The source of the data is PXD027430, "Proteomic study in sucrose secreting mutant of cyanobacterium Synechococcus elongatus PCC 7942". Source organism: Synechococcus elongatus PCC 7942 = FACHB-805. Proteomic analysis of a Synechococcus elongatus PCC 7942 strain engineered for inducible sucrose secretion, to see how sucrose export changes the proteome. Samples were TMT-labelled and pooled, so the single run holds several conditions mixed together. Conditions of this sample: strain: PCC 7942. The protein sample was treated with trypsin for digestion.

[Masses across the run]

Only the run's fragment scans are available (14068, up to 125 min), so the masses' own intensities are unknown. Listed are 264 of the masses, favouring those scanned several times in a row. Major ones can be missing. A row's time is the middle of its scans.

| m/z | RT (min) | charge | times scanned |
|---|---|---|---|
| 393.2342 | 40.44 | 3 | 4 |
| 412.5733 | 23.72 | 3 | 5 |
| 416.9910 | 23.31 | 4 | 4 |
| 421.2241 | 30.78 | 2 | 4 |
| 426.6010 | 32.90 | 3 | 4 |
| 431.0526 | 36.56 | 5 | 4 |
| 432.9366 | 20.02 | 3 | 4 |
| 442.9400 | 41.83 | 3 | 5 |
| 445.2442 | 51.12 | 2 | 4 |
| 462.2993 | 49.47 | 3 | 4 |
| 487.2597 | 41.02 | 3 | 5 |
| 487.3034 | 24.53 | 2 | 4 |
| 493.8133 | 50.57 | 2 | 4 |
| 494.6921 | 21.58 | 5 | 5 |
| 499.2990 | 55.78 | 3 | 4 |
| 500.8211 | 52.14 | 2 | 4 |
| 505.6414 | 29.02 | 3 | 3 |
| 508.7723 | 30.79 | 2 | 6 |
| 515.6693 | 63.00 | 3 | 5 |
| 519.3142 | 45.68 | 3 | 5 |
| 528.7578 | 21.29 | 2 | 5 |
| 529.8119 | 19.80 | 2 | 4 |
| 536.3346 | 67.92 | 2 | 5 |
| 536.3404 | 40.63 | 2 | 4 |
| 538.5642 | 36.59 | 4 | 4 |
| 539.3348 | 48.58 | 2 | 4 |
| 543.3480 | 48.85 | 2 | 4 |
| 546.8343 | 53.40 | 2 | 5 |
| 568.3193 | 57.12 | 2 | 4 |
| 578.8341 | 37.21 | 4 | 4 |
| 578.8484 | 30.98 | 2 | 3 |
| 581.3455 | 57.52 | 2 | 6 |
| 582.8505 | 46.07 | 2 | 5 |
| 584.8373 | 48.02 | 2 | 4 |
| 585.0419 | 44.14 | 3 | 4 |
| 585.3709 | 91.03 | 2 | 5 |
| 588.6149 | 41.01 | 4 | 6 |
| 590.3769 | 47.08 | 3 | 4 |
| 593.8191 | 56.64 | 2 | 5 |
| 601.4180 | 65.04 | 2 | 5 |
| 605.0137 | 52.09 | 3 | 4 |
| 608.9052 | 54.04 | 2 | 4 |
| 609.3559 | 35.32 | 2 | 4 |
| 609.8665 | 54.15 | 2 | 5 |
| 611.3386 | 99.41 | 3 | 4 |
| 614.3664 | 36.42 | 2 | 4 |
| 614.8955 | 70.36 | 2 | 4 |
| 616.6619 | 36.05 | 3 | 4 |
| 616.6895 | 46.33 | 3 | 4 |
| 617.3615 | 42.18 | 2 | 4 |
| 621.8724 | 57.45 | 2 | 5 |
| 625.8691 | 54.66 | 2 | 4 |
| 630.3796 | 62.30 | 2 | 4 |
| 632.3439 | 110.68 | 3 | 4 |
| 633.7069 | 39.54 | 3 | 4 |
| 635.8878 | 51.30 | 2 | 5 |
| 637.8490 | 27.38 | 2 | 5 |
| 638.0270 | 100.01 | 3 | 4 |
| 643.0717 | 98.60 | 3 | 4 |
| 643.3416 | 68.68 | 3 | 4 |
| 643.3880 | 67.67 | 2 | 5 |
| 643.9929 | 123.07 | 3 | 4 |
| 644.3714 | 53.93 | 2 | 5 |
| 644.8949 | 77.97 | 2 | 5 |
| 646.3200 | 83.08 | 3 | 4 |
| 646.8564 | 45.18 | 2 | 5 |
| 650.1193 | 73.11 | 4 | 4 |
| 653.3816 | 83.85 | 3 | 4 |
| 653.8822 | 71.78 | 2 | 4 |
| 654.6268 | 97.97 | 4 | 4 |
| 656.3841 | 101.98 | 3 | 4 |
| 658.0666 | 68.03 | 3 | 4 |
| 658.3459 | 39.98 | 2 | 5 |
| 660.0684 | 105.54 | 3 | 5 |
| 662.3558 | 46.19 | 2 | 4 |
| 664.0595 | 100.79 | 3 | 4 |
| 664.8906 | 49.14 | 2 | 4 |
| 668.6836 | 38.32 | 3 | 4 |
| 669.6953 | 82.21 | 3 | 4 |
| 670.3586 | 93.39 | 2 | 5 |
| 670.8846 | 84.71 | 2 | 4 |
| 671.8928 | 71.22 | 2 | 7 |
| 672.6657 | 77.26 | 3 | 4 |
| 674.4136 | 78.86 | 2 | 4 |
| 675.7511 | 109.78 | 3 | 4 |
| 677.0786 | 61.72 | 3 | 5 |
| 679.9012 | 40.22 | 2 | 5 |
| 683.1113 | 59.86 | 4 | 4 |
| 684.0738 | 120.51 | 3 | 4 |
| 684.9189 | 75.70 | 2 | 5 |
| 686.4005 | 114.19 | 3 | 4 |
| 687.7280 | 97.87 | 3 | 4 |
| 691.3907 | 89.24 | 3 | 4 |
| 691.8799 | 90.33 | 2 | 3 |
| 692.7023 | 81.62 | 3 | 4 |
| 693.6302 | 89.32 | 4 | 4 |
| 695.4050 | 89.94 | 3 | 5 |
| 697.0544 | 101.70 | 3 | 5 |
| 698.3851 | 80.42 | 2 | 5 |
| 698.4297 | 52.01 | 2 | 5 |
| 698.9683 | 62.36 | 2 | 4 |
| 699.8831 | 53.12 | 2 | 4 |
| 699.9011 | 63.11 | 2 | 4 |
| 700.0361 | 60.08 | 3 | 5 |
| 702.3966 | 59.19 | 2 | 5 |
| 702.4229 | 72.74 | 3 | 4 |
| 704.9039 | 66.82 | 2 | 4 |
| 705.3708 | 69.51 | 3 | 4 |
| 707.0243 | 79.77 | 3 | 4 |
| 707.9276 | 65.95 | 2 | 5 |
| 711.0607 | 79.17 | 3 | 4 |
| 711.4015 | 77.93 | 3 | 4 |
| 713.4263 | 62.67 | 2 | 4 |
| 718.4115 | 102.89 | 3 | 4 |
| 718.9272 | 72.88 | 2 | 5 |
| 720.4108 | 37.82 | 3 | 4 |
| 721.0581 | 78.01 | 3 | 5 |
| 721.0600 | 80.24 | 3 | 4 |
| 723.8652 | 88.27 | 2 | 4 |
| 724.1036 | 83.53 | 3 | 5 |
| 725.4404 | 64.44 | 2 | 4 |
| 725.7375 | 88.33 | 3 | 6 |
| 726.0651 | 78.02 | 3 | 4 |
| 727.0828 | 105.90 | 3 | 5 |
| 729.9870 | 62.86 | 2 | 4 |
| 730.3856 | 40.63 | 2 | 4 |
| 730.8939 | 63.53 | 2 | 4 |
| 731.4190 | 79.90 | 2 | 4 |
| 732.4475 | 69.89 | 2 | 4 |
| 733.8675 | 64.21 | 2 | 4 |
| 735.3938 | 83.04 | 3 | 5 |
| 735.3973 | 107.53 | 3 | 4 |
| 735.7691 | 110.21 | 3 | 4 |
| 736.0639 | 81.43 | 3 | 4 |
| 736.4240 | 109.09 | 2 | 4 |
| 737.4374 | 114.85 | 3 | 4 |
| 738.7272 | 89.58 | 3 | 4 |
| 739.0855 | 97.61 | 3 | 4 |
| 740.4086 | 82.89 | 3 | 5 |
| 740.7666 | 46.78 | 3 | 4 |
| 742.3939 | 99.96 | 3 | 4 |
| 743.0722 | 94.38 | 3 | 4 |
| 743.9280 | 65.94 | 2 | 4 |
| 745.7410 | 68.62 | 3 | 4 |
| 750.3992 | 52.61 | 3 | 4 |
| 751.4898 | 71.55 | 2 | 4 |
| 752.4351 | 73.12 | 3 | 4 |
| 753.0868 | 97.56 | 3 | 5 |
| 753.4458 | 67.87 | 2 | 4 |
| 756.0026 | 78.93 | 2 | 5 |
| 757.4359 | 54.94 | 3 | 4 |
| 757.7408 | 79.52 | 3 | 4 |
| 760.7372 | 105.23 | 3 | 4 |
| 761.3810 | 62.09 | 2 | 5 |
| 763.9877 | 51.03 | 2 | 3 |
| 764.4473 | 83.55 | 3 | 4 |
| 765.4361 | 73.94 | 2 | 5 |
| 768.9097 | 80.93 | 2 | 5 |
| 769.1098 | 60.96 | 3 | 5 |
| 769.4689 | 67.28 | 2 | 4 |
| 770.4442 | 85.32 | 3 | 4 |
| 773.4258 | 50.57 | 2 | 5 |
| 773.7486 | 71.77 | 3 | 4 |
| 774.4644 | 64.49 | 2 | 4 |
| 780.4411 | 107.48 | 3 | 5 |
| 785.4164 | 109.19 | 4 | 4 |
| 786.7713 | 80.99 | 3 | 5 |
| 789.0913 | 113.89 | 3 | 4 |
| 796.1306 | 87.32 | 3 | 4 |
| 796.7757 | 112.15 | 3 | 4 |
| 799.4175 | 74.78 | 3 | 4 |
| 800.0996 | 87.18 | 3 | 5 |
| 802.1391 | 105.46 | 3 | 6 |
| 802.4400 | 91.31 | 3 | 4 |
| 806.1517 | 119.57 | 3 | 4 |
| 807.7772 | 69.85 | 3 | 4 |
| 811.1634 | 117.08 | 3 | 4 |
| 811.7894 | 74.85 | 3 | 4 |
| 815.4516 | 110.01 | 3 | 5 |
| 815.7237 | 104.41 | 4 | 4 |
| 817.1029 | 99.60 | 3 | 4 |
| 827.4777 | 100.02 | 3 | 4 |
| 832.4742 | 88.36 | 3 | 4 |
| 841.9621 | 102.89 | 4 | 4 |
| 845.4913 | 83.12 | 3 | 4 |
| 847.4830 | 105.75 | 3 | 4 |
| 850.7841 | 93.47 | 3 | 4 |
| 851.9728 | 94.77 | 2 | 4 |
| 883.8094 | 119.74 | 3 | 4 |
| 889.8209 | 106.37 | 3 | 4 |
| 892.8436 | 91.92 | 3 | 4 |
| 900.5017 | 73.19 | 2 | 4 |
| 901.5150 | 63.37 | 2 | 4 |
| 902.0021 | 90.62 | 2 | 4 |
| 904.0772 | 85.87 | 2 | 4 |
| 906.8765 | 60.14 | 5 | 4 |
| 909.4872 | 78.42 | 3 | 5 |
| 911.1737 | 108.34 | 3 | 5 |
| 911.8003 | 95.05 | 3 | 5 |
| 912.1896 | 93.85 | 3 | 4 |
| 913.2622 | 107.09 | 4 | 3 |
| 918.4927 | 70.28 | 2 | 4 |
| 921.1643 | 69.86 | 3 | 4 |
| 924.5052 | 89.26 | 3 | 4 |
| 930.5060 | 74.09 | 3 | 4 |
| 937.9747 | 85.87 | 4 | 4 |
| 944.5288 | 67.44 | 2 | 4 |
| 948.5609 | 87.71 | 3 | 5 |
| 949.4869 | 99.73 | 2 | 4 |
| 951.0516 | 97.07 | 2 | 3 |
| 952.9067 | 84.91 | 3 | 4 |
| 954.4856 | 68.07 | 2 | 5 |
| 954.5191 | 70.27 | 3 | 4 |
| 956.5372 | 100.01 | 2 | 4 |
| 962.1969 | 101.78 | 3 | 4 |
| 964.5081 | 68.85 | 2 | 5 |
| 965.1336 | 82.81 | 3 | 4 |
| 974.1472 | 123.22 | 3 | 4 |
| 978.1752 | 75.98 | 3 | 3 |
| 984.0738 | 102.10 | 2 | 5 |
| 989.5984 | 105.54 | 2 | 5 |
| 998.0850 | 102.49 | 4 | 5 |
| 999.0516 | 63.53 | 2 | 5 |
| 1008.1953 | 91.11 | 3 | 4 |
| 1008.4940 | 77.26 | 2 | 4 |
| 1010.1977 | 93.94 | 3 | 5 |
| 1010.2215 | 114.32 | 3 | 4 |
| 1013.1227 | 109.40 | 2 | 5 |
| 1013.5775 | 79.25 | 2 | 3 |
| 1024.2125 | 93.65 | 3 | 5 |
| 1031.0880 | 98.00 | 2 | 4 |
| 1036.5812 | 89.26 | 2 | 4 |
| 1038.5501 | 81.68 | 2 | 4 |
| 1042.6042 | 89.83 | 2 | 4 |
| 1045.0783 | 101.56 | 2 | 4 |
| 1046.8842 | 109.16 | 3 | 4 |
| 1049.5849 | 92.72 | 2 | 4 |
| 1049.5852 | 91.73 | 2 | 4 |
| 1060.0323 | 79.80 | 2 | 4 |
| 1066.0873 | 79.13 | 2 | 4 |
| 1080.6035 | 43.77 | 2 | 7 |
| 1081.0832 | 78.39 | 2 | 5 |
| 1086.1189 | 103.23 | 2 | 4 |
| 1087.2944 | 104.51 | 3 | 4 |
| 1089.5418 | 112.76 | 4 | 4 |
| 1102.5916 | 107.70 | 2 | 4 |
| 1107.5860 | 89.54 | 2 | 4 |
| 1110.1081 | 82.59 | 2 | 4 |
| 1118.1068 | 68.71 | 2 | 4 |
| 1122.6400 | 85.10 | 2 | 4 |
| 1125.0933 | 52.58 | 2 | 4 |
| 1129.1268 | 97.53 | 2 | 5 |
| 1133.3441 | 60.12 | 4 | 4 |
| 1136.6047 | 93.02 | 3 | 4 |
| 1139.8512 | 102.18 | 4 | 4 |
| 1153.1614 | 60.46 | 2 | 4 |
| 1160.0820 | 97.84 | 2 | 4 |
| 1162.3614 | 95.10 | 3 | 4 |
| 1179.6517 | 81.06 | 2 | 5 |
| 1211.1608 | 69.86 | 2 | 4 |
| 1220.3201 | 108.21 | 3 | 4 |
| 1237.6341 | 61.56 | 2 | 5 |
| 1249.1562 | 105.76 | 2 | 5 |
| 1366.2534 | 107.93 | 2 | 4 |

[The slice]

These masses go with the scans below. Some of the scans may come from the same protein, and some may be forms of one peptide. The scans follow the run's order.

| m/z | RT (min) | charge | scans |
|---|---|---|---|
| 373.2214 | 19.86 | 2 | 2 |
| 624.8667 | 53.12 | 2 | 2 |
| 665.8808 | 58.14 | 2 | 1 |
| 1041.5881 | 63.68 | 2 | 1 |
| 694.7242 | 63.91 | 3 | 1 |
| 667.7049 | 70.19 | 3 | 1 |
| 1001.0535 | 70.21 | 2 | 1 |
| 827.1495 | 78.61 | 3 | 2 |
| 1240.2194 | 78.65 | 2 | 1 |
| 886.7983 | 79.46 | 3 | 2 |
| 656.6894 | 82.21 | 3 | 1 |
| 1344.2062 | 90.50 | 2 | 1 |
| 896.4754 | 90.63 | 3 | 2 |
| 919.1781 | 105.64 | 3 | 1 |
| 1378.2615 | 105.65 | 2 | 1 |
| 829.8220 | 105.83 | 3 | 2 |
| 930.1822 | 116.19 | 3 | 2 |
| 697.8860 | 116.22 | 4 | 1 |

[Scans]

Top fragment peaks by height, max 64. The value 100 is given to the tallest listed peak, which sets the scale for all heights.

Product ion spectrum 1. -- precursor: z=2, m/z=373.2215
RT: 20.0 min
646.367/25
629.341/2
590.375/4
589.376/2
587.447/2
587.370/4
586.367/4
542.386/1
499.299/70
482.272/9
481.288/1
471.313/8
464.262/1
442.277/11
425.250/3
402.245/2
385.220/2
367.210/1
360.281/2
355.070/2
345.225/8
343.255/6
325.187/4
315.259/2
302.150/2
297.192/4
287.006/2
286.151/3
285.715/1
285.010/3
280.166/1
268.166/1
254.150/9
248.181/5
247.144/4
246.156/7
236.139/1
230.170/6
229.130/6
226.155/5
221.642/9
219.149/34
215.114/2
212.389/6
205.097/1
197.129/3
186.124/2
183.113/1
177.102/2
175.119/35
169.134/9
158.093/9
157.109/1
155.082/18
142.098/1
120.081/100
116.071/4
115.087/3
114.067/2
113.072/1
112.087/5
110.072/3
Sequences that fit: no confident match

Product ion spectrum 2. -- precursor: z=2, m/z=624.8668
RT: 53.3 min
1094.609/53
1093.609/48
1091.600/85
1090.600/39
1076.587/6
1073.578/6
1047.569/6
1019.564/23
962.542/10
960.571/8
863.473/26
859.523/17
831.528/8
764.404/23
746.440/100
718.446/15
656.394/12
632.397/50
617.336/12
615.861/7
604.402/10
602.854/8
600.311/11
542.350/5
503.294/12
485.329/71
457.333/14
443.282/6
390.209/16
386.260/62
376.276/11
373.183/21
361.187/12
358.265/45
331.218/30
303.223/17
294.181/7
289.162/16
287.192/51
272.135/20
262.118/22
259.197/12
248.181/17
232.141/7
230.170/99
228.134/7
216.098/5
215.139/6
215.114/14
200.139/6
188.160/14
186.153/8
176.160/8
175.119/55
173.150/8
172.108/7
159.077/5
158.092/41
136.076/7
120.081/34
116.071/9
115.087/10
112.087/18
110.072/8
Sequences that fit: {"[+229.1629]-GVVFNITGGR": 0.99}
From: Cell division protein FtsZ (ftsZ, O85785)
Assignments: 112.087 R-NH3 immonium | 120.081 F immonium | 158.092 y1-NH3 | 159.077 internal-TG | 175.119 y1 | 200.139 internal-NI-CO | 215.114 y2-NH3 | 215.139 internal-IT | 216.098 internal-TGG | 228.134 internal-NI | 230.170 tag ion | 232.141 y2 | 259.197 a1 | 262.118 internal-FN | 272.135 y3-NH3 | 287.192 b1 | 289.162 y3 | 358.265 a2 | 361.187 internal-VFN | 373.183 y4-NH3 | 386.260 b2 | 390.209 y4 | 457.333 a3 | 485.329 b3 | 503.294 y5 | 600.311 y6-NH3 | 604.402 a4 | 615.861 prec-H2O 2+ | 617.336 y6 | 632.397 b4 | 718.446 a5 | 746.440 b5 | 764.404 y7 | 831.528 a6 | 859.523 b6 | 863.473 y8 | 960.571 b7 | 962.542 y9

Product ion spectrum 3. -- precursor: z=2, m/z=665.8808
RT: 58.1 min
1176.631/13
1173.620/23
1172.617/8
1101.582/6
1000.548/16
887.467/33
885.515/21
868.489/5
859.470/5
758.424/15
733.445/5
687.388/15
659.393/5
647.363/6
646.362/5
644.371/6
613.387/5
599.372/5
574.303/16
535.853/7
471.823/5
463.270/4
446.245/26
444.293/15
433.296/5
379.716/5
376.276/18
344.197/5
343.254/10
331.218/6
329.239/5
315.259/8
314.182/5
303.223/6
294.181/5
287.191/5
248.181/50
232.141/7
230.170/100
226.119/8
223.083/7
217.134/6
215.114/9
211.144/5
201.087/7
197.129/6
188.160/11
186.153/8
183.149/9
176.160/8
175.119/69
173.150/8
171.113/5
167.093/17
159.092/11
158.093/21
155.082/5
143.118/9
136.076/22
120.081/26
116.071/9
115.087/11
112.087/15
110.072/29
Sequences that fit: {"[+229.1629]-TDQLAELVGR": 0.99}
From: Periplasmic binding protein of ABC transporter for natural amino acids (Synpcc7942_1861, Q31M28)
Assignments: 112.087 R-NH3 immonium | 158.093 y1-NH3 | 175.119 y1 | 215.114 y2-NH3 | 230.170 tag ion | 232.141 y2 | 303.223 a1 | 314.182 y3-NH3 | 331.218 b1 | 444.293 y4 | 446.245 b2 | 574.303 b3 | 644.371 y6 | 659.393 a4 | 687.388 b4 | 758.424 b5 | 859.470 a6 | 868.489 y8-NH3 | 885.515 y8 | 887.467 b6 | 1000.548 b7

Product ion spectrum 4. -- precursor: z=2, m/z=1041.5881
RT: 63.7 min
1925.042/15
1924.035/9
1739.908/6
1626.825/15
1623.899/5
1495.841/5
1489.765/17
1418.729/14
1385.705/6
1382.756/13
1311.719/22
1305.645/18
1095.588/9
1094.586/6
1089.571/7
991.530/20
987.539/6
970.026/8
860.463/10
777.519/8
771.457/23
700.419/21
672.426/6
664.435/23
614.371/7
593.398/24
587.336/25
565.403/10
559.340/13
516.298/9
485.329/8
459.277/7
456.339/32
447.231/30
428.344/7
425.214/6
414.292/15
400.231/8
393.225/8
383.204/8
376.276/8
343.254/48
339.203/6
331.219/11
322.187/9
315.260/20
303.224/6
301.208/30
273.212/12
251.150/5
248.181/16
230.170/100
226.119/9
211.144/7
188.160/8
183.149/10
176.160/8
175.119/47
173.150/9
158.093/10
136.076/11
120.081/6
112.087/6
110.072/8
Sequences that fit: {"[+229.1629]-LLHAISEQTPIQEAFR": 0.90}
From: Cell division protein FtsZ (ftsZ, O85785)
Assignments: 110.072 H immonium | 112.087 R-NH3 immonium | 120.081 F immonium | 158.093 y1-NH3 | 175.119 y1 | 230.170 tag ion | 315.260 a1 | 322.187 y2 | 339.203 internal-PIQ | 343.254 b1 | 393.225 y3 | 428.344 a2 | 456.339 b2 | 565.403 a3 | 593.398 b3 | 664.435 b4 | 777.519 b5 | 860.463 y7 | 1089.571 y9 | 1305.645 y11 | 1418.729 y12 | 1489.765 y13 | 1626.825 y14 | 1739.908 y15

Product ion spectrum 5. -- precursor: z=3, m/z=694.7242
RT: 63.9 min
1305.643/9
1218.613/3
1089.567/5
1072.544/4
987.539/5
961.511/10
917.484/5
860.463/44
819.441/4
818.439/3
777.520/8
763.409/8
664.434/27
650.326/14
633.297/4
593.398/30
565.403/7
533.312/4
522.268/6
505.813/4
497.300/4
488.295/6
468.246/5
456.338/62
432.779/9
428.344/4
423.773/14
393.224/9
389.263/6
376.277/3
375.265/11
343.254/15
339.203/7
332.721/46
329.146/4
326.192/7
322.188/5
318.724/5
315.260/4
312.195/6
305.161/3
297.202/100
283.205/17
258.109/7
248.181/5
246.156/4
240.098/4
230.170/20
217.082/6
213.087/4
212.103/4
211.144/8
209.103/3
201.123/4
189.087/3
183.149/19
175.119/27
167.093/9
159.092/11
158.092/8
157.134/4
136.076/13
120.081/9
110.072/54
Same neutral mass as scan 4, at another charge and at about the same time. Recurring here: that scan's b4, b5, y1, y2, y3, y7, y9 and y11.
Sequences that fit: {"[+229.1629]-LLHAISEQTPIQEAFR": 0.99}
From: Cell division protein FtsZ (ftsZ, O85785)
Assignments: 110.072 H immonium | 120.081 F immonium | 158.092 y1-NH3 | 175.119 y1 | 183.149 internal-PI-CO | 189.087 internal-SE-CO | 201.123 internal-IS | 209.103 internal-HA | 211.144 internal-PI | 217.082 internal-SE | 230.170 tag ion | 240.098 internal-EQ-H2O | 258.109 internal-EQ | 297.202 b3 2+ | 305.161 y2-NH3 | 312.195 internal-TPI | 315.260 a1 | 322.188 y2 | 329.146 internal-QEA | 332.721 b4 2+ | 339.203 internal-PIQ | 343.254 b1 | 389.263 b5 2+ | 393.224 y3 | 423.773 b6-H2O 2+ | 428.344 a2 | 432.779 b6 2+ | 456.338 b2 | 468.246 internal-PIQE | 488.295 b7-H2O 2+ | 497.300 b7 2+ | 522.268 y4 | 565.403 a3 | 593.398 b3 | 633.297 y5-NH3 | 650.326 y5 | 664.434 b4 | 763.409 y6 | 777.520 b5 | 860.463 y7 | 961.511 y8 | 1072.544 y9-NH3 | 1089.567 y9 | 1218.613 y10 | 1305.643 y11

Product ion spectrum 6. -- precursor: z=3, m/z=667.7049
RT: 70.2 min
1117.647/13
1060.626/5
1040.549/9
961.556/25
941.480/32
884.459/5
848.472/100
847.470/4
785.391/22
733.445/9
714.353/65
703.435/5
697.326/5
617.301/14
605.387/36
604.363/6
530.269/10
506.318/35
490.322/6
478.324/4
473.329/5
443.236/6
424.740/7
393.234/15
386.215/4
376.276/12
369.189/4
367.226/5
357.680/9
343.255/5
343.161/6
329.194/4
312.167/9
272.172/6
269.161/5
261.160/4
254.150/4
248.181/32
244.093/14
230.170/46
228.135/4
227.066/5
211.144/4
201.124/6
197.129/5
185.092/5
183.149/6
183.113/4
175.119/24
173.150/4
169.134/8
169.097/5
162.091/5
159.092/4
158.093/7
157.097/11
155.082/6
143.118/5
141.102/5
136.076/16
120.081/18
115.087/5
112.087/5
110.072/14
Sequences that fit: {"[+229.1629]-YIVQDLVGVAPSSGGPGR": 0.99}
From: Periplasmic binding protein of ABC transporter for natural amino acids (Synpcc7942_1861, Q31M28)
Assignments: 112.087 R-NH3 immonium | 136.076 Y immonium | 141.102 internal-AP-CO | 155.082 internal-GP | 157.097 internal-VG | 158.093 y1-NH3 | 169.097 internal-AP | 175.119 y1 | 185.092 internal-PS | 228.135 internal-VQ | 230.170 tag ion | 244.093 internal-QD | 312.167 y3-NH3 | 329.194 y3 | 343.161 internal-VQD | 357.680 y8 2+ | 369.189 y4-NH3 | 386.215 y4 | 393.234 b1 | 443.236 y5 | 478.324 a2 | 506.318 b2 | 530.269 y6 | 605.387 b3 | 617.301 y7 | 697.326 y8-NH3 | 714.353 y8 | 733.445 b4 | 785.391 y9 | 848.472 b5 | 884.459 y10 | 941.480 y11 | 961.556 b6 | 1040.549 y12 | 1060.626 b7 | 1117.647 b8

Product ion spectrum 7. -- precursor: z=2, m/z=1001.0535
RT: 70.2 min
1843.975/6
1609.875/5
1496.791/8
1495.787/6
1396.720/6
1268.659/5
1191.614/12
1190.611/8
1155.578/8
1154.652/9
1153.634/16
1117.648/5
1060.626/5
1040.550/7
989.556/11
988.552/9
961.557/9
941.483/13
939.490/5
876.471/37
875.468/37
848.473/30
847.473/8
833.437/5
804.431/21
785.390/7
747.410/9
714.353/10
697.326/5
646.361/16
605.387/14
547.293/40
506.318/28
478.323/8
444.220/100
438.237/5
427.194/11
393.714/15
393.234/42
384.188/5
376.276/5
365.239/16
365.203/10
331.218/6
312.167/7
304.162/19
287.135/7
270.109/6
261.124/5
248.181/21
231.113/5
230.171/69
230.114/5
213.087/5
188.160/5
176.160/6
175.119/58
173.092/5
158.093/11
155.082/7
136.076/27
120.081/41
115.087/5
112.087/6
The same neutral mass as scan 6, in a different charge state and at about the same time. The peaks in common include scan 6's b6, b7, b8, y1, y8, y9, y11 and y12.
Sequences that fit: {"[+229.1629]-YIVQDLVGVAPSSGGPGR": 0.99}
From: Periplasmic binding protein of ABC transporter for natural amino acids (Synpcc7942_1861, Q31M28)
Assignments: 112.087 R-NH3 immonium | 136.076 Y immonium | 158.093 y1-NH3 | 175.119 y1 | 230.171 tag ion | 312.167 y3-NH3 | 365.239 a1 | 393.234 b1 | 478.323 a2 | 506.318 b2 | 605.387 b3 | 697.326 y8-NH3 | 714.353 y8 | 785.390 y9 | 848.473 b5 | 941.483 y11 | 961.557 b6 | 1040.550 y12 | 1060.626 b7 | 1117.648 b8 | 1153.634 y13 | 1268.659 y14 | 1396.720 y15 | 1495.787 y16 | 1496.791 y16 isotope

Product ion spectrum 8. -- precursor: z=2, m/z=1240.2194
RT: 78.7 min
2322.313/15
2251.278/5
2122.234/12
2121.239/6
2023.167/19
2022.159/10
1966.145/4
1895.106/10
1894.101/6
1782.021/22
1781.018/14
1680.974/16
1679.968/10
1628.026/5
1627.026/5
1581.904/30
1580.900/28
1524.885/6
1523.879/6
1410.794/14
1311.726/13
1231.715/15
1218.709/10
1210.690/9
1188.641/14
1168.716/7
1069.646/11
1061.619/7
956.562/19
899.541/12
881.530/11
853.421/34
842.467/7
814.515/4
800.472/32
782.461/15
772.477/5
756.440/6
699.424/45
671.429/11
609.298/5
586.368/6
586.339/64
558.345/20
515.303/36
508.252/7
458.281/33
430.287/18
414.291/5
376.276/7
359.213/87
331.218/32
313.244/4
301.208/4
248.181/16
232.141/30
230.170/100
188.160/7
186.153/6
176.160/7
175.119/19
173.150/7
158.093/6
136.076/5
Sequences that fit: {"[+229.1629]-EVGALTVGIVTK[+229.1629]PFTFEGR": 0.99}
From: Cell division protein FtsZ (ftsZ, O85785)
Assignments: 158.093 y1-NH3 | 175.119 y1 | 230.170 tag ion | 232.141 y2 | 331.218 a1 | 359.213 b1 | 430.287 a2 | 458.281 b2 | 508.252 y4 | 515.303 b3 | 558.345 a4 | 586.339 b4 | 609.298 y5 | 671.429 a5 | 699.424 b5 | 772.477 a6 | 782.461 b6-H2O | 800.472 b6 | 853.421 y7 | 881.530 b7-H2O | 899.541 b7 | 956.562 b8 | 1069.646 b9 | 1168.716 b10 | 1210.690 y8 | 1231.715 prec-NH3 2+ | 1311.726 y9 | 1410.794 y10 | 1523.879 y11 | 1524.885 y11 isotope | 1580.900 y12 | 1581.904 y12 isotope | 1627.026 b12 | 1628.026 b12 isotope | 1679.968 y13 | 1680.974 y13 isotope | 1781.018 y14 | 1782.021 y14 isotope | 1894.101 y15 | 1895.106 y15 isotope | 2022.159 y17 | 2023.167 y17 isotope | 2121.239 y18 | 2122.234 y18 isotope

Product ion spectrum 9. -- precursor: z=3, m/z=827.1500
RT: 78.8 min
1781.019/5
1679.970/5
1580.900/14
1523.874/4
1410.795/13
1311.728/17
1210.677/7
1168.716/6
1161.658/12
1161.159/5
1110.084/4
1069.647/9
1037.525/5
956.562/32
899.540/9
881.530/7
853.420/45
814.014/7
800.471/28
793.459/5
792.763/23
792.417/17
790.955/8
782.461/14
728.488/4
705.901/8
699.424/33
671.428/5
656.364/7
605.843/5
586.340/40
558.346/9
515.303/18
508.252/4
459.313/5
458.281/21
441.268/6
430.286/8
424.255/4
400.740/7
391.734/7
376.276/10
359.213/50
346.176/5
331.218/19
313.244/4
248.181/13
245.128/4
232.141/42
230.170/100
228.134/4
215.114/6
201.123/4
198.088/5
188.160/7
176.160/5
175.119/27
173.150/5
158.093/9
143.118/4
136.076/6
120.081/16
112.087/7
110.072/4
Same neutral mass as scan 8, at another charge and at about the same time. The peaks in common include scan 8's y7, y8, y9, y10, y11, y12, y13 and y14.
Sequences that fit: {"[+229.1629]-EVGALTVGIVTK[+229.1629]PFTFEGR": 0.99}
From: Cell division protein FtsZ (ftsZ, O85785)
Assignments: 112.087 R-NH3 immonium | 120.081 F immonium | 158.093 y1-NH3 | 175.119 y1 | 201.123 internal-TV | 215.114 y2-NH3 | 228.134 internal-VGA | 230.170 tag ion | 232.141 y2 | 245.128 internal-PF | 331.218 a1 | 346.176 internal-PFT | 359.213 b1 | 430.286 a2 | 458.281 b2 | 459.313 internal-TK[+229.1629] | 508.252 y4 | 515.303 b3 | 558.346 a4 | 586.340 b4 | 605.843 y8 2+ | 656.364 y9 2+ | 671.428 a5 | 699.424 b5 | 705.901 y10 2+ | 782.461 b6-H2O | 790.955 y12 2+ | 800.471 b6 | 814.014 b12 2+ | 853.420 y7 | 881.530 b7-H2O | 899.540 b7 | 956.562 b8 | 1069.647 b9 | 1168.716 b10 | 1210.677 y8 | 1311.728 y9 | 1410.795 y10 | 1523.874 y11 | 1580.900 y12 | 1679.970 y13 | 1781.019 y14

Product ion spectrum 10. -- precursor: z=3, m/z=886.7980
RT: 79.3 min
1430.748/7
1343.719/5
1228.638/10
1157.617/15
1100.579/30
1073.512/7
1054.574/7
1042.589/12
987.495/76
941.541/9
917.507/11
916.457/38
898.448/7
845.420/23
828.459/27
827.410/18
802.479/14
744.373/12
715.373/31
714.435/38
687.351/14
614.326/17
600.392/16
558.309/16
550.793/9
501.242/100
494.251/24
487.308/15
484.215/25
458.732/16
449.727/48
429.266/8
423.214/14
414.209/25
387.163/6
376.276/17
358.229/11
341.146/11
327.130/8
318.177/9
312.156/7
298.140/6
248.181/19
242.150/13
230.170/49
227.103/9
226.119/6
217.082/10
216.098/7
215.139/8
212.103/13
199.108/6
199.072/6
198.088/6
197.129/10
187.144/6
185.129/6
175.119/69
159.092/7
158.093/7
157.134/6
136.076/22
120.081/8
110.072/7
Sequences that fit: {"[+229.1629]-QAEEGTAALQSSVDTLITIPNDR": 0.99}
From: Cell division protein FtsZ (ftsZ, O85785)
Assignments: 157.134 internal-AL-CO | 158.093 y1-NH3 | 175.119 y1 | 185.129 internal-AL | 187.144 internal-TL-CO | 197.129 internal-TL-H2O | 198.088 internal-QS-H2O | 199.072 internal-DT-H2O | 212.103 internal-PN | 215.139 internal-TL | 216.098 internal-QS | 217.082 internal-DT | 230.170 tag ion | 242.150 internal-LQ | 327.130 internal-PND | 358.229 b1 | 387.163 y3-NH3 | 429.266 b2 | 484.215 y4-NH3 | 501.242 y4 | 558.309 b3 | 614.326 y5 | 687.351 b4 | 715.373 y6 | 744.373 b5 | 827.410 b6-H2O | 828.459 y7 | 845.420 b6 | 898.448 b7-H2O | 916.457 b7 | 941.541 y8 | 987.495 b8 | 1042.589 y9 | 1100.579 b9 | 1157.617 y10 | 1228.638 b10 | 1343.719 y12 | 1430.748 y13

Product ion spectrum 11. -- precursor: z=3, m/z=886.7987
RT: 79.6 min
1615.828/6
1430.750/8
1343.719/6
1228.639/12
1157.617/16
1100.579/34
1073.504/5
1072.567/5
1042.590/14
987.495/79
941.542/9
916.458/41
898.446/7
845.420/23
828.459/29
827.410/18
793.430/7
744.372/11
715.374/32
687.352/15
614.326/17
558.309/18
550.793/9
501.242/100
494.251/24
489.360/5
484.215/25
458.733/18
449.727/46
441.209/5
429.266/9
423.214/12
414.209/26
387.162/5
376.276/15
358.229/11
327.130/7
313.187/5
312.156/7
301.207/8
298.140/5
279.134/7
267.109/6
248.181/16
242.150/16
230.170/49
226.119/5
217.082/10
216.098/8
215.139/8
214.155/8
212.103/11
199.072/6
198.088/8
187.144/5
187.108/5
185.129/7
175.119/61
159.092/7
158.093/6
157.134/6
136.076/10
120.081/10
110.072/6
Same precursor as scan 10 and at about the same time. Shared peaks include scan 10's y5, y6, y7, y8, y9, y10, y12 and y13.
Sequences that fit: {"[+229.1629]-QAEEGTAALQSSVDTLITIPNDR": 0.99}
From: Cell division protein FtsZ (ftsZ, O85785)
Assignments: 157.134 internal-AL-CO | 158.093 y1-NH3 | 175.119 y1 | 185.129 internal-AL | 187.108 internal-SV | 187.144 internal-TL-CO | 198.088 internal-QS-H2O | 199.072 internal-DT-H2O | 212.103 internal-PN | 214.155 internal-LQ-CO | 215.139 internal-TL | 216.098 internal-QS | 217.082 internal-DT | 230.170 tag ion | 242.150 internal-LQ | 313.187 internal-ALQ | 327.130 internal-PND | 358.229 b1 | 387.162 y3-NH3 | 429.266 b2 | 484.215 y4-NH3 | 501.242 y4 | 558.309 b3 | 614.326 y5 | 687.352 b4 | 715.374 y6 | 744.372 b5 | 827.410 b6-H2O | 828.459 y7 | 845.420 b6 | 898.446 b7-H2O | 916.458 b7 | 941.542 y8 | 987.495 b8 | 1042.590 y9 | 1100.579 b9 | 1157.617 y10 | 1228.639 b10 | 1343.719 y12 | 1430.750 y13

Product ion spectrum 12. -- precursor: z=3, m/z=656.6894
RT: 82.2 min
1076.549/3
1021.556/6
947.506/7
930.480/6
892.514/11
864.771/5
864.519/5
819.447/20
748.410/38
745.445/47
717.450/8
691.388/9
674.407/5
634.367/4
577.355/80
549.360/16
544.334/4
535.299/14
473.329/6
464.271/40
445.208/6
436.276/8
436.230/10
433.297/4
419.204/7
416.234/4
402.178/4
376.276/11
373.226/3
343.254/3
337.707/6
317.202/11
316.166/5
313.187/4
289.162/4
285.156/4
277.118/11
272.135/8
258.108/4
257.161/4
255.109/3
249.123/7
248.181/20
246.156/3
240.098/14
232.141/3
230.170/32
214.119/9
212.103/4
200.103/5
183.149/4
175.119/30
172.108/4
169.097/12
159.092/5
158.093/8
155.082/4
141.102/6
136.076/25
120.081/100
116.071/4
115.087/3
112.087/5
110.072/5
Sequences that fit: {"[+229.1629]-SFIPAFEQAGGVVFNR": 0.99}
From: Periplasmic binding protein of ABC transporter for natural amino acids (Synpcc7942_1861, Q31M28)
Assignments: 112.087 R-NH3 immonium | 120.081 F immonium | 141.102 internal-PA-CO | 158.093 y1-NH3 | 169.097 internal-PA | 172.108 internal-QA-CO | 175.119 y1 | 200.103 internal-QA | 214.119 internal-GGV | 230.170 tag ion | 240.098 internal-EQ-H2O | 249.123 internal-FE-CO | 258.108 internal-EQ | 272.135 y2-NH3 | 277.118 internal-FE | 285.156 internal-AGGV | 289.162 y2 | 313.187 internal-GGVV | 316.166 internal-PAF | 317.202 b1 | 419.204 y3-NH3 | 436.230 y3 | 436.276 a2 | 445.208 internal-PAFE | 464.271 b2 | 535.299 y4 | 549.360 a3 | 577.355 b3 | 634.367 y5 | 674.407 b4 | 691.388 y6 | 717.450 a5 | 745.445 b5 | 748.410 y7 | 819.447 y8 | 864.519 a6 | 892.514 b6 | 930.480 y9-NH3 | 947.506 y9 | 1021.556 b7 | 1076.549 y10

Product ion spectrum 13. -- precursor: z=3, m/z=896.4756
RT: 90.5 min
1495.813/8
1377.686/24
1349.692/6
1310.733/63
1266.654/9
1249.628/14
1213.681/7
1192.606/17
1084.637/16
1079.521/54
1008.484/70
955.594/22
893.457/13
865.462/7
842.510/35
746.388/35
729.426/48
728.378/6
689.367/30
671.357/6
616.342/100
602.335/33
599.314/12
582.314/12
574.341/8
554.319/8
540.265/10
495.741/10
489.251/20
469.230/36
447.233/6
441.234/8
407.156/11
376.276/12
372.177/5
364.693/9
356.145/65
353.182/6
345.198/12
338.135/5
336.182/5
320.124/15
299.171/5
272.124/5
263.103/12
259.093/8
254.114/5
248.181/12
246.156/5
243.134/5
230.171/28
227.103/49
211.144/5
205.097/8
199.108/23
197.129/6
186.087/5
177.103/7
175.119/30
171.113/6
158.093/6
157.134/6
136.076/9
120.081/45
Sequences that fit: {"[+229.1629]-DGSLSGFDALGQPEELIIPSSVAR": 0.99}
From: Cell division protein FtsZ (ftsZ, O85785)
Assignments: 120.081 F immonium | 158.093 y1-NH3 | 171.113 internal-LG | 175.119 y1 | 177.103 internal-GF-CO | 186.087 internal-GQ | 199.108 internal-PE-CO | 205.097 internal-GF | 211.144 internal-IP | 227.103 internal-PE | 230.171 tag ion | 243.134 internal-EL | 246.156 y2 | 254.114 internal-PSS-H2O | 259.093 internal-EE | 263.103 internal-FD | 272.124 internal-PSS | 299.171 internal-LGQ | 320.124 internal-GFD | 338.135 internal-PEE-H2O | 345.198 b1 | 356.145 internal-PEE | 372.177 internal-EEL | 407.156 internal-SGFD | 469.230 internal-PEEL | 489.251 b3 | 574.341 a4 | 582.314 internal-PEELI | 599.314 y6-NH3 | 602.335 b4 | 616.342 y6 | 671.357 b5-H2O | 689.367 b5 | 728.378 b6-H2O | 729.426 y7 | 746.388 b6 | 842.510 y8 | 865.462 a7 | 893.457 b7 | 955.594 y9 | 1008.484 b8 | 1079.521 b9 | 1084.637 y10 | 1192.606 b10 | 1213.681 y11 | 1249.628 b11 | 1310.733 y12 | 1349.692 a12 | 1377.686 b12 | 1495.813 y14

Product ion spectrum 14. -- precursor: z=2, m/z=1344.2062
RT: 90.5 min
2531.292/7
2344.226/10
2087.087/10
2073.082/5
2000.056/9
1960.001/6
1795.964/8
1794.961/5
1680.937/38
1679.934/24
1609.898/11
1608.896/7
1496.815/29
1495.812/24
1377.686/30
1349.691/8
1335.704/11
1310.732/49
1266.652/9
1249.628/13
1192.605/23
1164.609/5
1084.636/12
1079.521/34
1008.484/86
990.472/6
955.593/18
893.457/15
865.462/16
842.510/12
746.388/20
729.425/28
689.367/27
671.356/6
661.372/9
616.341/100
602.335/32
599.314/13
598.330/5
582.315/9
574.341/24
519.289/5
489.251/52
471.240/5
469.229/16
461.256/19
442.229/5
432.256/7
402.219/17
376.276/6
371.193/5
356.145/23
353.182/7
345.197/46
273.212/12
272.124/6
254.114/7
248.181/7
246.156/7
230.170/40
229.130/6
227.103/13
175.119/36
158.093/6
Same neutral mass as scan 13, at another charge and at about the same time. Shared peaks include that scan's y2, y6, y7, y8, y9, y10, y12 and y14.
Sequences that fit: {"[+229.1629]-DGSLSGFDALGQPEELIIPSSVAR": 0.99}
From: Cell division protein FtsZ (ftsZ, O85785)
Assignments: 158.093 y1-NH3 | 175.119 y1 | 227.103 internal-PE | 229.130 y2-NH3 | 230.170 tag ion | 246.156 y2 | 254.114 internal-PSS-H2O | 272.124 internal-PSS | 345.197 b1 | 356.145 internal-PEE | 371.193 internal-PSSV | 402.219 b2 | 432.256 y4 | 442.229 internal-PSSVA | 461.256 a3 | 469.229 internal-PEEL | 471.240 b3-H2O | 489.251 b3 | 519.289 y5 | 574.341 a4 | 582.315 internal-PEELI | 598.330 y6-H2O | 599.314 y6-NH3 | 602.335 b4 | 616.341 y6 | 661.372 a5 | 671.356 b5-H2O | 689.367 b5 | 729.425 y7 | 746.388 b6 | 842.510 y8 | 865.462 a7 | 893.457 b7 | 955.593 y9 | 990.472 b8-H2O | 1008.484 b8 | 1079.521 b9 | 1084.636 y10 | 1164.609 a10 | 1192.605 b10 | 1249.628 b11 | 1310.732 y12 | 1335.704 prec-NH3 2+ | 1349.691 a12 | 1377.686 b12 | 1495.812 y14 | 1496.815 y14 isotope | 1608.896 y15 | 1609.898 y15 isotope | 1679.934 y16 | 1680.937 y16 isotope | 1794.961 y17 | 1795.964 y17 isotope

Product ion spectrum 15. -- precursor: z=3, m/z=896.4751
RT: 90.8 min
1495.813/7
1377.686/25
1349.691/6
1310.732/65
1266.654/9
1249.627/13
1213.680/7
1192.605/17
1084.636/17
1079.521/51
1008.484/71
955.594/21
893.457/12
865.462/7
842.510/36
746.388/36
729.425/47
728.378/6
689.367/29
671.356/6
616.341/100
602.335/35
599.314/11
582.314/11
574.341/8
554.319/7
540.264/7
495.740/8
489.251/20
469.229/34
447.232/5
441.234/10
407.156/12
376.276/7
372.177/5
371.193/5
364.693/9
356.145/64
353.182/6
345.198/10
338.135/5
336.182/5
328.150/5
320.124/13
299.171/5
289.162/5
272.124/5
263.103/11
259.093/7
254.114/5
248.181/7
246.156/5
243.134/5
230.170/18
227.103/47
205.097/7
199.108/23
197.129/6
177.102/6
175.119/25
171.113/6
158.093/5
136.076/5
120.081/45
The same precursor as scan 13 and at about the same time. The peaks in common include that scan's y6, y7, y8, y9, y10, y11, y12 and y14.
Sequences that fit: {"[+229.1629]-DGSLSGFDALGQPEELIIPSSVAR": 0.99}
From: Cell division protein FtsZ (ftsZ, O85785)
Assignments: 120.081 F immonium | 158.093 y1-NH3 | 171.113 internal-LG | 175.119 y1 | 177.102 internal-GF-CO | 199.108 internal-PE-CO | 205.097 internal-GF | 227.103 internal-PE | 230.170 tag ion | 243.134 internal-EL | 246.156 y2 | 254.114 internal-PSS-H2O | 259.093 internal-EE | 263.103 internal-FD | 272.124 internal-PSS | 299.171 internal-LGQ | 320.124 internal-GFD | 338.135 internal-PEE-H2O | 345.198 b1 | 356.145 internal-PEE | 371.193 internal-PSSV | 372.177 internal-EEL | 407.156 internal-SGFD | 469.229 internal-PEEL | 489.251 b3 | 574.341 a4 | 582.314 internal-PEELI | 599.314 y6-NH3 | 602.335 b4 | 616.341 y6 | 671.356 b5-H2O | 689.367 b5 | 728.378 b6-H2O | 729.425 y7 | 746.388 b6 | 842.510 y8 | 865.462 a7 | 893.457 b7 | 955.594 y9 | 1008.484 b8 | 1079.521 b9 | 1084.636 y10 | 1192.605 b10 | 1213.680 y11 | 1249.627 b11 | 1310.732 y12 | 1349.691 a12 | 1377.686 b12 | 1495.813 y14

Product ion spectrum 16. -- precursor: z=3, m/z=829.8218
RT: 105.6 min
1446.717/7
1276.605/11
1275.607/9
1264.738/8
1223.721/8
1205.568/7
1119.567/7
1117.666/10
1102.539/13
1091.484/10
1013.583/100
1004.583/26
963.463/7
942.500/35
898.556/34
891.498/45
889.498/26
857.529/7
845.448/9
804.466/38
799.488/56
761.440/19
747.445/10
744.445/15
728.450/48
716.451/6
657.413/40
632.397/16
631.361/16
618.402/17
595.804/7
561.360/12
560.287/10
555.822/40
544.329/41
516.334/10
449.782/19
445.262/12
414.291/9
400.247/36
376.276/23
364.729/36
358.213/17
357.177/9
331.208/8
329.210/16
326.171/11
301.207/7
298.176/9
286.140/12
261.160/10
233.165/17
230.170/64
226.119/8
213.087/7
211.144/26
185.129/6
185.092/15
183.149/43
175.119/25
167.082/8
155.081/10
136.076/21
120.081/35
Sequences that fit: {"[+229.1629]-SQVLAAVDPIFILSGEK[+229.1629]LE": 0.99}
From: Precorrin decarbocylase (Synpcc7942_0706, Q31QD1)
Assignments: 120.081 F immonium | 183.149 internal-PI-CO | 185.092 internal-DP-CO | 185.129 internal-LA | 211.144 internal-PI | 213.087 internal-DP | 230.170 tag ion | 233.165 internal-IF-CO | 261.160 internal-IF | 286.140 internal-AVD | 326.171 internal-DPI | 357.177 internal-AAVD | 358.213 internal-PIF | 445.262 b2 | 516.334 a3 | 544.329 b3 | 618.402 y3 | 631.361 internal-SGEK[+229.1629] | 657.413 b4 | 728.450 b5 | 747.445 y4 | 799.488 b6 | 804.466 y5 | 891.498 y6 | 898.556 b7 | 1004.583 y7 | 1013.583 b8 | 1117.666 y8 | 1223.721 b10 | 1264.738 y9

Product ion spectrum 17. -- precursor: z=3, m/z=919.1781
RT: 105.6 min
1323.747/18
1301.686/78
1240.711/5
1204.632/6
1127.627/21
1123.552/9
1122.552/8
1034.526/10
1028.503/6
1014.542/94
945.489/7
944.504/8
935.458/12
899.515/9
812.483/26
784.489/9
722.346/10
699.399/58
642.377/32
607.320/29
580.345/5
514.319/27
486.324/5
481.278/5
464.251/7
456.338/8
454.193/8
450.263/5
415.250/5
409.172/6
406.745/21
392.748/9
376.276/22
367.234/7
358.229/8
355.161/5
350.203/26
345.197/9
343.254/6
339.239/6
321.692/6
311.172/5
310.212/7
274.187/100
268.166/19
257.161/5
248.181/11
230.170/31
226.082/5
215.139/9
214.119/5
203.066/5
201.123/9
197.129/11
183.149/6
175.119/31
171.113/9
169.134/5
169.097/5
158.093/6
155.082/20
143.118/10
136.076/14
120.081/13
Sequences that fit: {"[+229.1629]-QGVQGISDIITIPGLVNVDFADVR": 0.99}
From: Cell division protein FtsZ (ftsZ, O85785)
Assignments: 120.081 F immonium | 143.118 internal-GI-CO | 155.082 internal-PG | 158.093 y1-NH3 | 171.113 internal-GI | 175.119 y1 | 197.129 internal-IT-H2O | 201.123 internal-IS | 203.066 internal-SD | 214.119 internal-VN | 215.139 internal-IT | 230.170 tag ion | 257.161 y2-NH3 | 268.166 internal-IPG | 274.187 y2 | 358.229 b1 | 367.234 internal-PGLV | 415.250 b2 | 481.278 internal-PGLVN | 486.324 a3 | 514.319 b3 | 580.345 internal-PGLVNV | 607.320 y5 | 642.377 b4 | 699.399 b5 | 722.346 y6 | 784.489 a6 | 812.483 b6 | 899.515 b7 | 935.458 y8 | 1014.542 b8 | 1034.526 y9 | 1127.627 b9 | 1204.632 y11 | 1240.711 b10 | 1301.686 y12 | 1323.747 b11-H2O

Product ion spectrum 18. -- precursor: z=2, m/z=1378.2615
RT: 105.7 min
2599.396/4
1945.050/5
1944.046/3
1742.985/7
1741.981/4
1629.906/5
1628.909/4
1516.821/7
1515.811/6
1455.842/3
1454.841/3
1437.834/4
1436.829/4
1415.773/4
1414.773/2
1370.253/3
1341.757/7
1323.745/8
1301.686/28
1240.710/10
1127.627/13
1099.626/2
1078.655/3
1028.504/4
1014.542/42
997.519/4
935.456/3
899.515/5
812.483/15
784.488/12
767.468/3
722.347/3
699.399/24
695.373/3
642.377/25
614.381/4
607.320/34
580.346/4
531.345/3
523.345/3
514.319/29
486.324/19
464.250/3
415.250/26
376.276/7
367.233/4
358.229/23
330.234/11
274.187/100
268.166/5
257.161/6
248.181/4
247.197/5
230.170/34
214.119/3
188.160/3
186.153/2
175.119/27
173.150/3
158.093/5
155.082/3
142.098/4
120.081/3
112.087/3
The same neutral mass as scan 17, at another charge and at about the same time. The peaks in common include that scan's b9, b10, y1, y2, y5, y6, y8 and y12.
Sequences that fit: {"[+229.1629]-QGVQGISDIITIPGLVNVDFADVR": 0.99}
From: Cell division protein FtsZ (ftsZ, O85785)
Assignments: 112.087 R-NH3 immonium | 120.081 F immonium | 155.082 internal-PG | 158.093 y1-NH3 | 175.119 y1 | 214.119 internal-VN | 230.170 tag ion | 257.161 y2-NH3 | 268.166 internal-IPG | 274.187 y2 | 330.234 a1 | 358.229 b1 | 367.233 internal-PGLV | 415.250 b2 | 486.324 a3 | 514.319 b3 | 580.346 internal-PGLVNV | 607.320 y5 | 614.381 a4 | 642.377 b4 | 699.399 b5 | 722.347 y6 | 784.488 a6 | 812.483 b6 | 899.515 b7 | 935.456 y8 | 997.519 b8-NH3 | 1014.542 b8 | 1099.626 a9 | 1127.627 b9 | 1240.710 b10 | 1301.686 y12 | 1323.745 b11-H2O | 1341.757 b11 | 1414.773 y13 | 1415.773 y13 isotope | 1436.829 b12-H2O | 1437.834 b12-H2O isotope | 1454.841 b12 | 1455.842 b12 isotope | 1515.811 y14 | 1516.821 y14 isotope | 1628.909 y15 | 1629.906 y15 isotope | 1741.981 y16 | 1742.985 y16 isotope | 1944.046 y18 | 1945.050 y18 isotope

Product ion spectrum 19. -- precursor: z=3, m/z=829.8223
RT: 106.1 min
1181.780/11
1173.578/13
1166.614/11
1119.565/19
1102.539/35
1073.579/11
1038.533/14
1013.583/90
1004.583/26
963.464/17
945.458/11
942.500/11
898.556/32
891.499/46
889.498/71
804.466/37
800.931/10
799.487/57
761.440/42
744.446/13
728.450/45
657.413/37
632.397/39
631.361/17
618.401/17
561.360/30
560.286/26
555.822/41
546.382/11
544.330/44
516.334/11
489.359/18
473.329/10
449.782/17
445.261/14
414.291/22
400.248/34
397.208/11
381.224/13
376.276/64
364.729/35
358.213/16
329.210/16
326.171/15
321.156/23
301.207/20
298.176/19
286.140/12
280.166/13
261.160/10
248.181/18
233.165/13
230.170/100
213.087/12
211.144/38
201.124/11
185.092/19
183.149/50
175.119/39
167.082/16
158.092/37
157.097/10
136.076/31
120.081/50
Same precursor as scan 16 and at about the same time. Recurring here: scan 16's b5, b6, b7, b8, y3, y5, y6 and y7.
Sequences that fit: {"[+229.1629]-SQVLAAVDPIFILSGEK[+229.1629]LE": 0.99}
From: Precorrin decarbocylase (Synpcc7942_0706, Q31QD1)
Assignments: 120.081 F immonium | 230.170 tag ion | 286.140 internal-AVD | 326.171 internal-DPI | 358.213 internal-PIF | 445.261 b2 | 516.334 a3 | 544.330 b3 | 618.401 y3 | 631.361 internal-SGEK[+229.1629] | 657.413 b4 | 728.450 b5 | 799.487 b6 | 804.466 y5 | 891.499 y6 | 898.556 b7 | 1004.583 y7 | 1013.583 b8

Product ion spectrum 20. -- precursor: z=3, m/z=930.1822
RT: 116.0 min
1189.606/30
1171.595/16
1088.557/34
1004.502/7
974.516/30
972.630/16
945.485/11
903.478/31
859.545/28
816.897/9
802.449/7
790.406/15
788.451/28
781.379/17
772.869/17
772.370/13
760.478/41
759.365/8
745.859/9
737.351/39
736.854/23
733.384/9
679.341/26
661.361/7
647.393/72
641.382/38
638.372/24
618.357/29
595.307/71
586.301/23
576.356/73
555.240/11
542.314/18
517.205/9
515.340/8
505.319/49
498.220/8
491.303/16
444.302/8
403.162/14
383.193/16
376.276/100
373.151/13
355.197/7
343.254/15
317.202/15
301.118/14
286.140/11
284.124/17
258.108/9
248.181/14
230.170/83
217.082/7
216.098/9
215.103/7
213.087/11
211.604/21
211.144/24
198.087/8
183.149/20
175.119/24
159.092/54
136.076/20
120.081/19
Sequences that fit: {"[+229.1629]-SPQVFDANTWDAAALLVLAAEK[+229.1629]": 0.99}
From: Periplasmic binding protein of ABC transporter for natural amino acids (Synpcc7942_1861, Q31M28)
Assignments: 120.081 F immonium | 159.092 W immonium | 198.087 internal-NT-H2O | 216.098 internal-NT | 230.170 tag ion | 258.108 internal-DAA | 317.202 b1 | 373.151 internal-WDA | 376.276 y1 | 403.162 internal-TWD | 505.319 y2 | 517.205 internal-NTWD | 542.314 b3 | 576.356 y3 | 641.382 b4 | 647.393 y4 | 760.478 y5 | 788.451 b5 | 859.545 y6 | 903.478 b6 | 972.630 y7 | 974.516 b7 | 1088.557 b8 | 1171.595 b9-H2O | 1189.606 b9

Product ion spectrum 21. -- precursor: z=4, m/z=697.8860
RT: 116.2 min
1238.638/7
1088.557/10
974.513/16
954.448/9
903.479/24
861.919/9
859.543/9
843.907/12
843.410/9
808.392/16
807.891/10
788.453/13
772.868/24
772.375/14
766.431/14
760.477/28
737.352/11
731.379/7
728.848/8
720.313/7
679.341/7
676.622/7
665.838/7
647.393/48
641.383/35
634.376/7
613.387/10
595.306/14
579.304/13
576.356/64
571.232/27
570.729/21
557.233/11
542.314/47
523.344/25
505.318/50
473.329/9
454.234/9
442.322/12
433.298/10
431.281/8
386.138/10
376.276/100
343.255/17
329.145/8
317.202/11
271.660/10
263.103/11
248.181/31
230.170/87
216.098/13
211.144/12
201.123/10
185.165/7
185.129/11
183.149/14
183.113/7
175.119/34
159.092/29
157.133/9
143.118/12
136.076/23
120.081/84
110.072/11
The same neutral mass as scan 20, at another charge and at about the same time. Shared peaks include that scan's b7, b8, y1, y2, y3, y4, y5 and y6.
Sequences that fit: {"[+229.1629]-SPQVFDANTWDAAALLVLAAEK[+229.1629]": 0.99}
From: Periplasmic binding protein of ABC transporter for natural amino acids (Synpcc7942_1861, Q31M28)
Assignments: 120.081 F immonium | 157.133 internal-AL-CO | 159.092 W immonium | 185.129 internal-AL | 216.098 internal-NT | 230.170 tag ion | 263.103 internal-FD | 317.202 b1 | 329.145 internal-DAAA | 376.276 y1 | 505.318 y2 | 542.314 b3 | 576.356 y3 | 613.387 a4 | 641.383 b4 | 647.393 y4 | 760.477 y5 | 788.453 b5 | 859.543 y6 | 903.479 b6 | 974.513 b7 | 1088.557 b8

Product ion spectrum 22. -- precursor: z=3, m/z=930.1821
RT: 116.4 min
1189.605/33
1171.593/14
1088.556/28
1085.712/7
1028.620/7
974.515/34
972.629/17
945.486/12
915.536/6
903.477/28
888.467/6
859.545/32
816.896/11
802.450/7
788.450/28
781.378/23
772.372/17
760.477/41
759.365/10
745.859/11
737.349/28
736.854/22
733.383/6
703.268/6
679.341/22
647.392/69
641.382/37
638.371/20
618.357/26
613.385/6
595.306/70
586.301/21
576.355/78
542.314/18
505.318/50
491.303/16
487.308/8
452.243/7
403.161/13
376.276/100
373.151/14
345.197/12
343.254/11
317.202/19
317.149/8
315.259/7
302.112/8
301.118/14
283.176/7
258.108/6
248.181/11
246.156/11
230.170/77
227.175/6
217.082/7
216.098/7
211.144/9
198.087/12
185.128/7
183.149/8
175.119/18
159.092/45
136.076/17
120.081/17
The same precursor as scan 20 and at about the same time. Recurring here: that scan's b9, y1, y2, y3, y4, y5, y6 and y7.
Sequences that fit: {"[+229.1629]-SPQVFDANTWDAAALLVLAAEK[+229.1629]": 0.99}
From: Periplasmic binding protein of ABC transporter for natural amino acids (Synpcc7942_1861, Q31M28)
Assignments: 120.081 F immonium | 159.092 W immonium | 185.128 internal-AL | 198.087 internal-NT-H2O | 216.098 internal-NT | 227.175 internal-LL | 230.170 tag ion | 258.108 internal-DAA | 302.112 internal-WD | 317.202 b1 | 373.151 internal-WDA | 376.276 y1 | 403.161 internal-TWD | 487.308 y2-H2O | 505.318 y2 | 542.314 b3 | 576.355 y3 | 613.385 a4 | 641.382 b4 | 647.392 y4 | 760.477 y5 | 788.450 b5 | 859.545 y6 | 903.477 b6 | 972.629 y7 | 974.515 b7 | 1085.712 y8 | 1088.556 b8 | 1171.593 b9-H2O | 1189.605 b9

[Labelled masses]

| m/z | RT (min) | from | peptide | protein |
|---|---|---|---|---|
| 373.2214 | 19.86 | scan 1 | no label | - |
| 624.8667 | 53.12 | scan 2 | [+229.1629]-GVVFNITGGR | ftsZ |
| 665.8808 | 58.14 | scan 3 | [+229.1629]-TDQLAELVGR | Periplasmic binding protein of ABC transporter for natural amino acids (Q31M28) |
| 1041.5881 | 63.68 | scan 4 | [+229.1629]-LLHAISEQTPIQEAFR | ftsZ |
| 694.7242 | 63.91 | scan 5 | [+229.1629]-LLHAISEQTPIQEAFR | ftsZ |
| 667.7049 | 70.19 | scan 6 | [+229.1629]-YIVQDLVGVAPSSGGPGR | Periplasmic binding protein of ABC transporter for natural amino acids (Q31M28) |
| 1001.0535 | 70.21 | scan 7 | [+229.1629]-YIVQDLVGVAPSSGGPGR | Periplasmic binding protein of ABC transporter for natural amino acids (Q31M28) |
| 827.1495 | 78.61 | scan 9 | [+229.1629]-EVGALTVGIVTK[+229.1629]PFTFEGR | ftsZ |
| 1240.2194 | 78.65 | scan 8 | [+229.1629]-EVGALTVGIVTK[+229.1629]PFTFEGR | ftsZ |
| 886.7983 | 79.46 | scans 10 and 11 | [+229.1629]-QAEEGTAALQSSVDTLITIPNDR | ftsZ |
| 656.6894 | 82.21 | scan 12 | [+229.1629]-SFIPAFEQAGGVVFNR | Periplasmic binding protein of ABC transporter for natural amino acids (Q31M28) |
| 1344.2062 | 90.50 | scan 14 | [+229.1629]-DGSLSGFDALGQPEELIIPSSVAR | ftsZ |
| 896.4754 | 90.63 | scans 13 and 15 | [+229.1629]-DGSLSGFDALGQPEELIIPSSVAR | ftsZ |
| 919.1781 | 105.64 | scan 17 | [+229.1629]-QGVQGISDIITIPGLVNVDFADVR | ftsZ |
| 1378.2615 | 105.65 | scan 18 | [+229.1629]-QGVQGISDIITIPGLVNVDFADVR | ftsZ |
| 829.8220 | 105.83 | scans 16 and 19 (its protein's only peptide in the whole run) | [+229.1629]-SQVLAAVDPIFILSGEK[+229.1629]LE | Precorrin decarbocylase (Q31QD1) (rests on one peptide) |
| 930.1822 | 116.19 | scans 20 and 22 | [+229.1629]-SPQVFDANTWDAAALLVLAAEK[+229.1629] | Periplasmic binding protein of ABC transporter for natural amino acids (Q31M28) |
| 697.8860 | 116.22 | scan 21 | [+229.1629]-SPQVFDANTWDAAALLVLAAEK[+229.1629] | Periplasmic binding protein of ABC transporter for natural amino acids (Q31M28) |

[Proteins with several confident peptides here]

- Scans 2, 4, 5, 8, 9, 10, 11, 13, 14, 15, 17 and 18: 6 peptides of Cell division protein FtsZ (ftsZ, O85785). These scans cover residues 16-39, 149-167, 172-210, 218-241 and 285-294 of its 393 residues.
- Scans 3, 6, 7, 12, 20, 21 and 22: 4 peptides of Periplasmic binding protein of ABC transporter for natural amino acids (Synpcc7942_1861, Q31M28). These scans cover residues 194-209, 273-282, 288-305 and 319-340 of its 421 residues.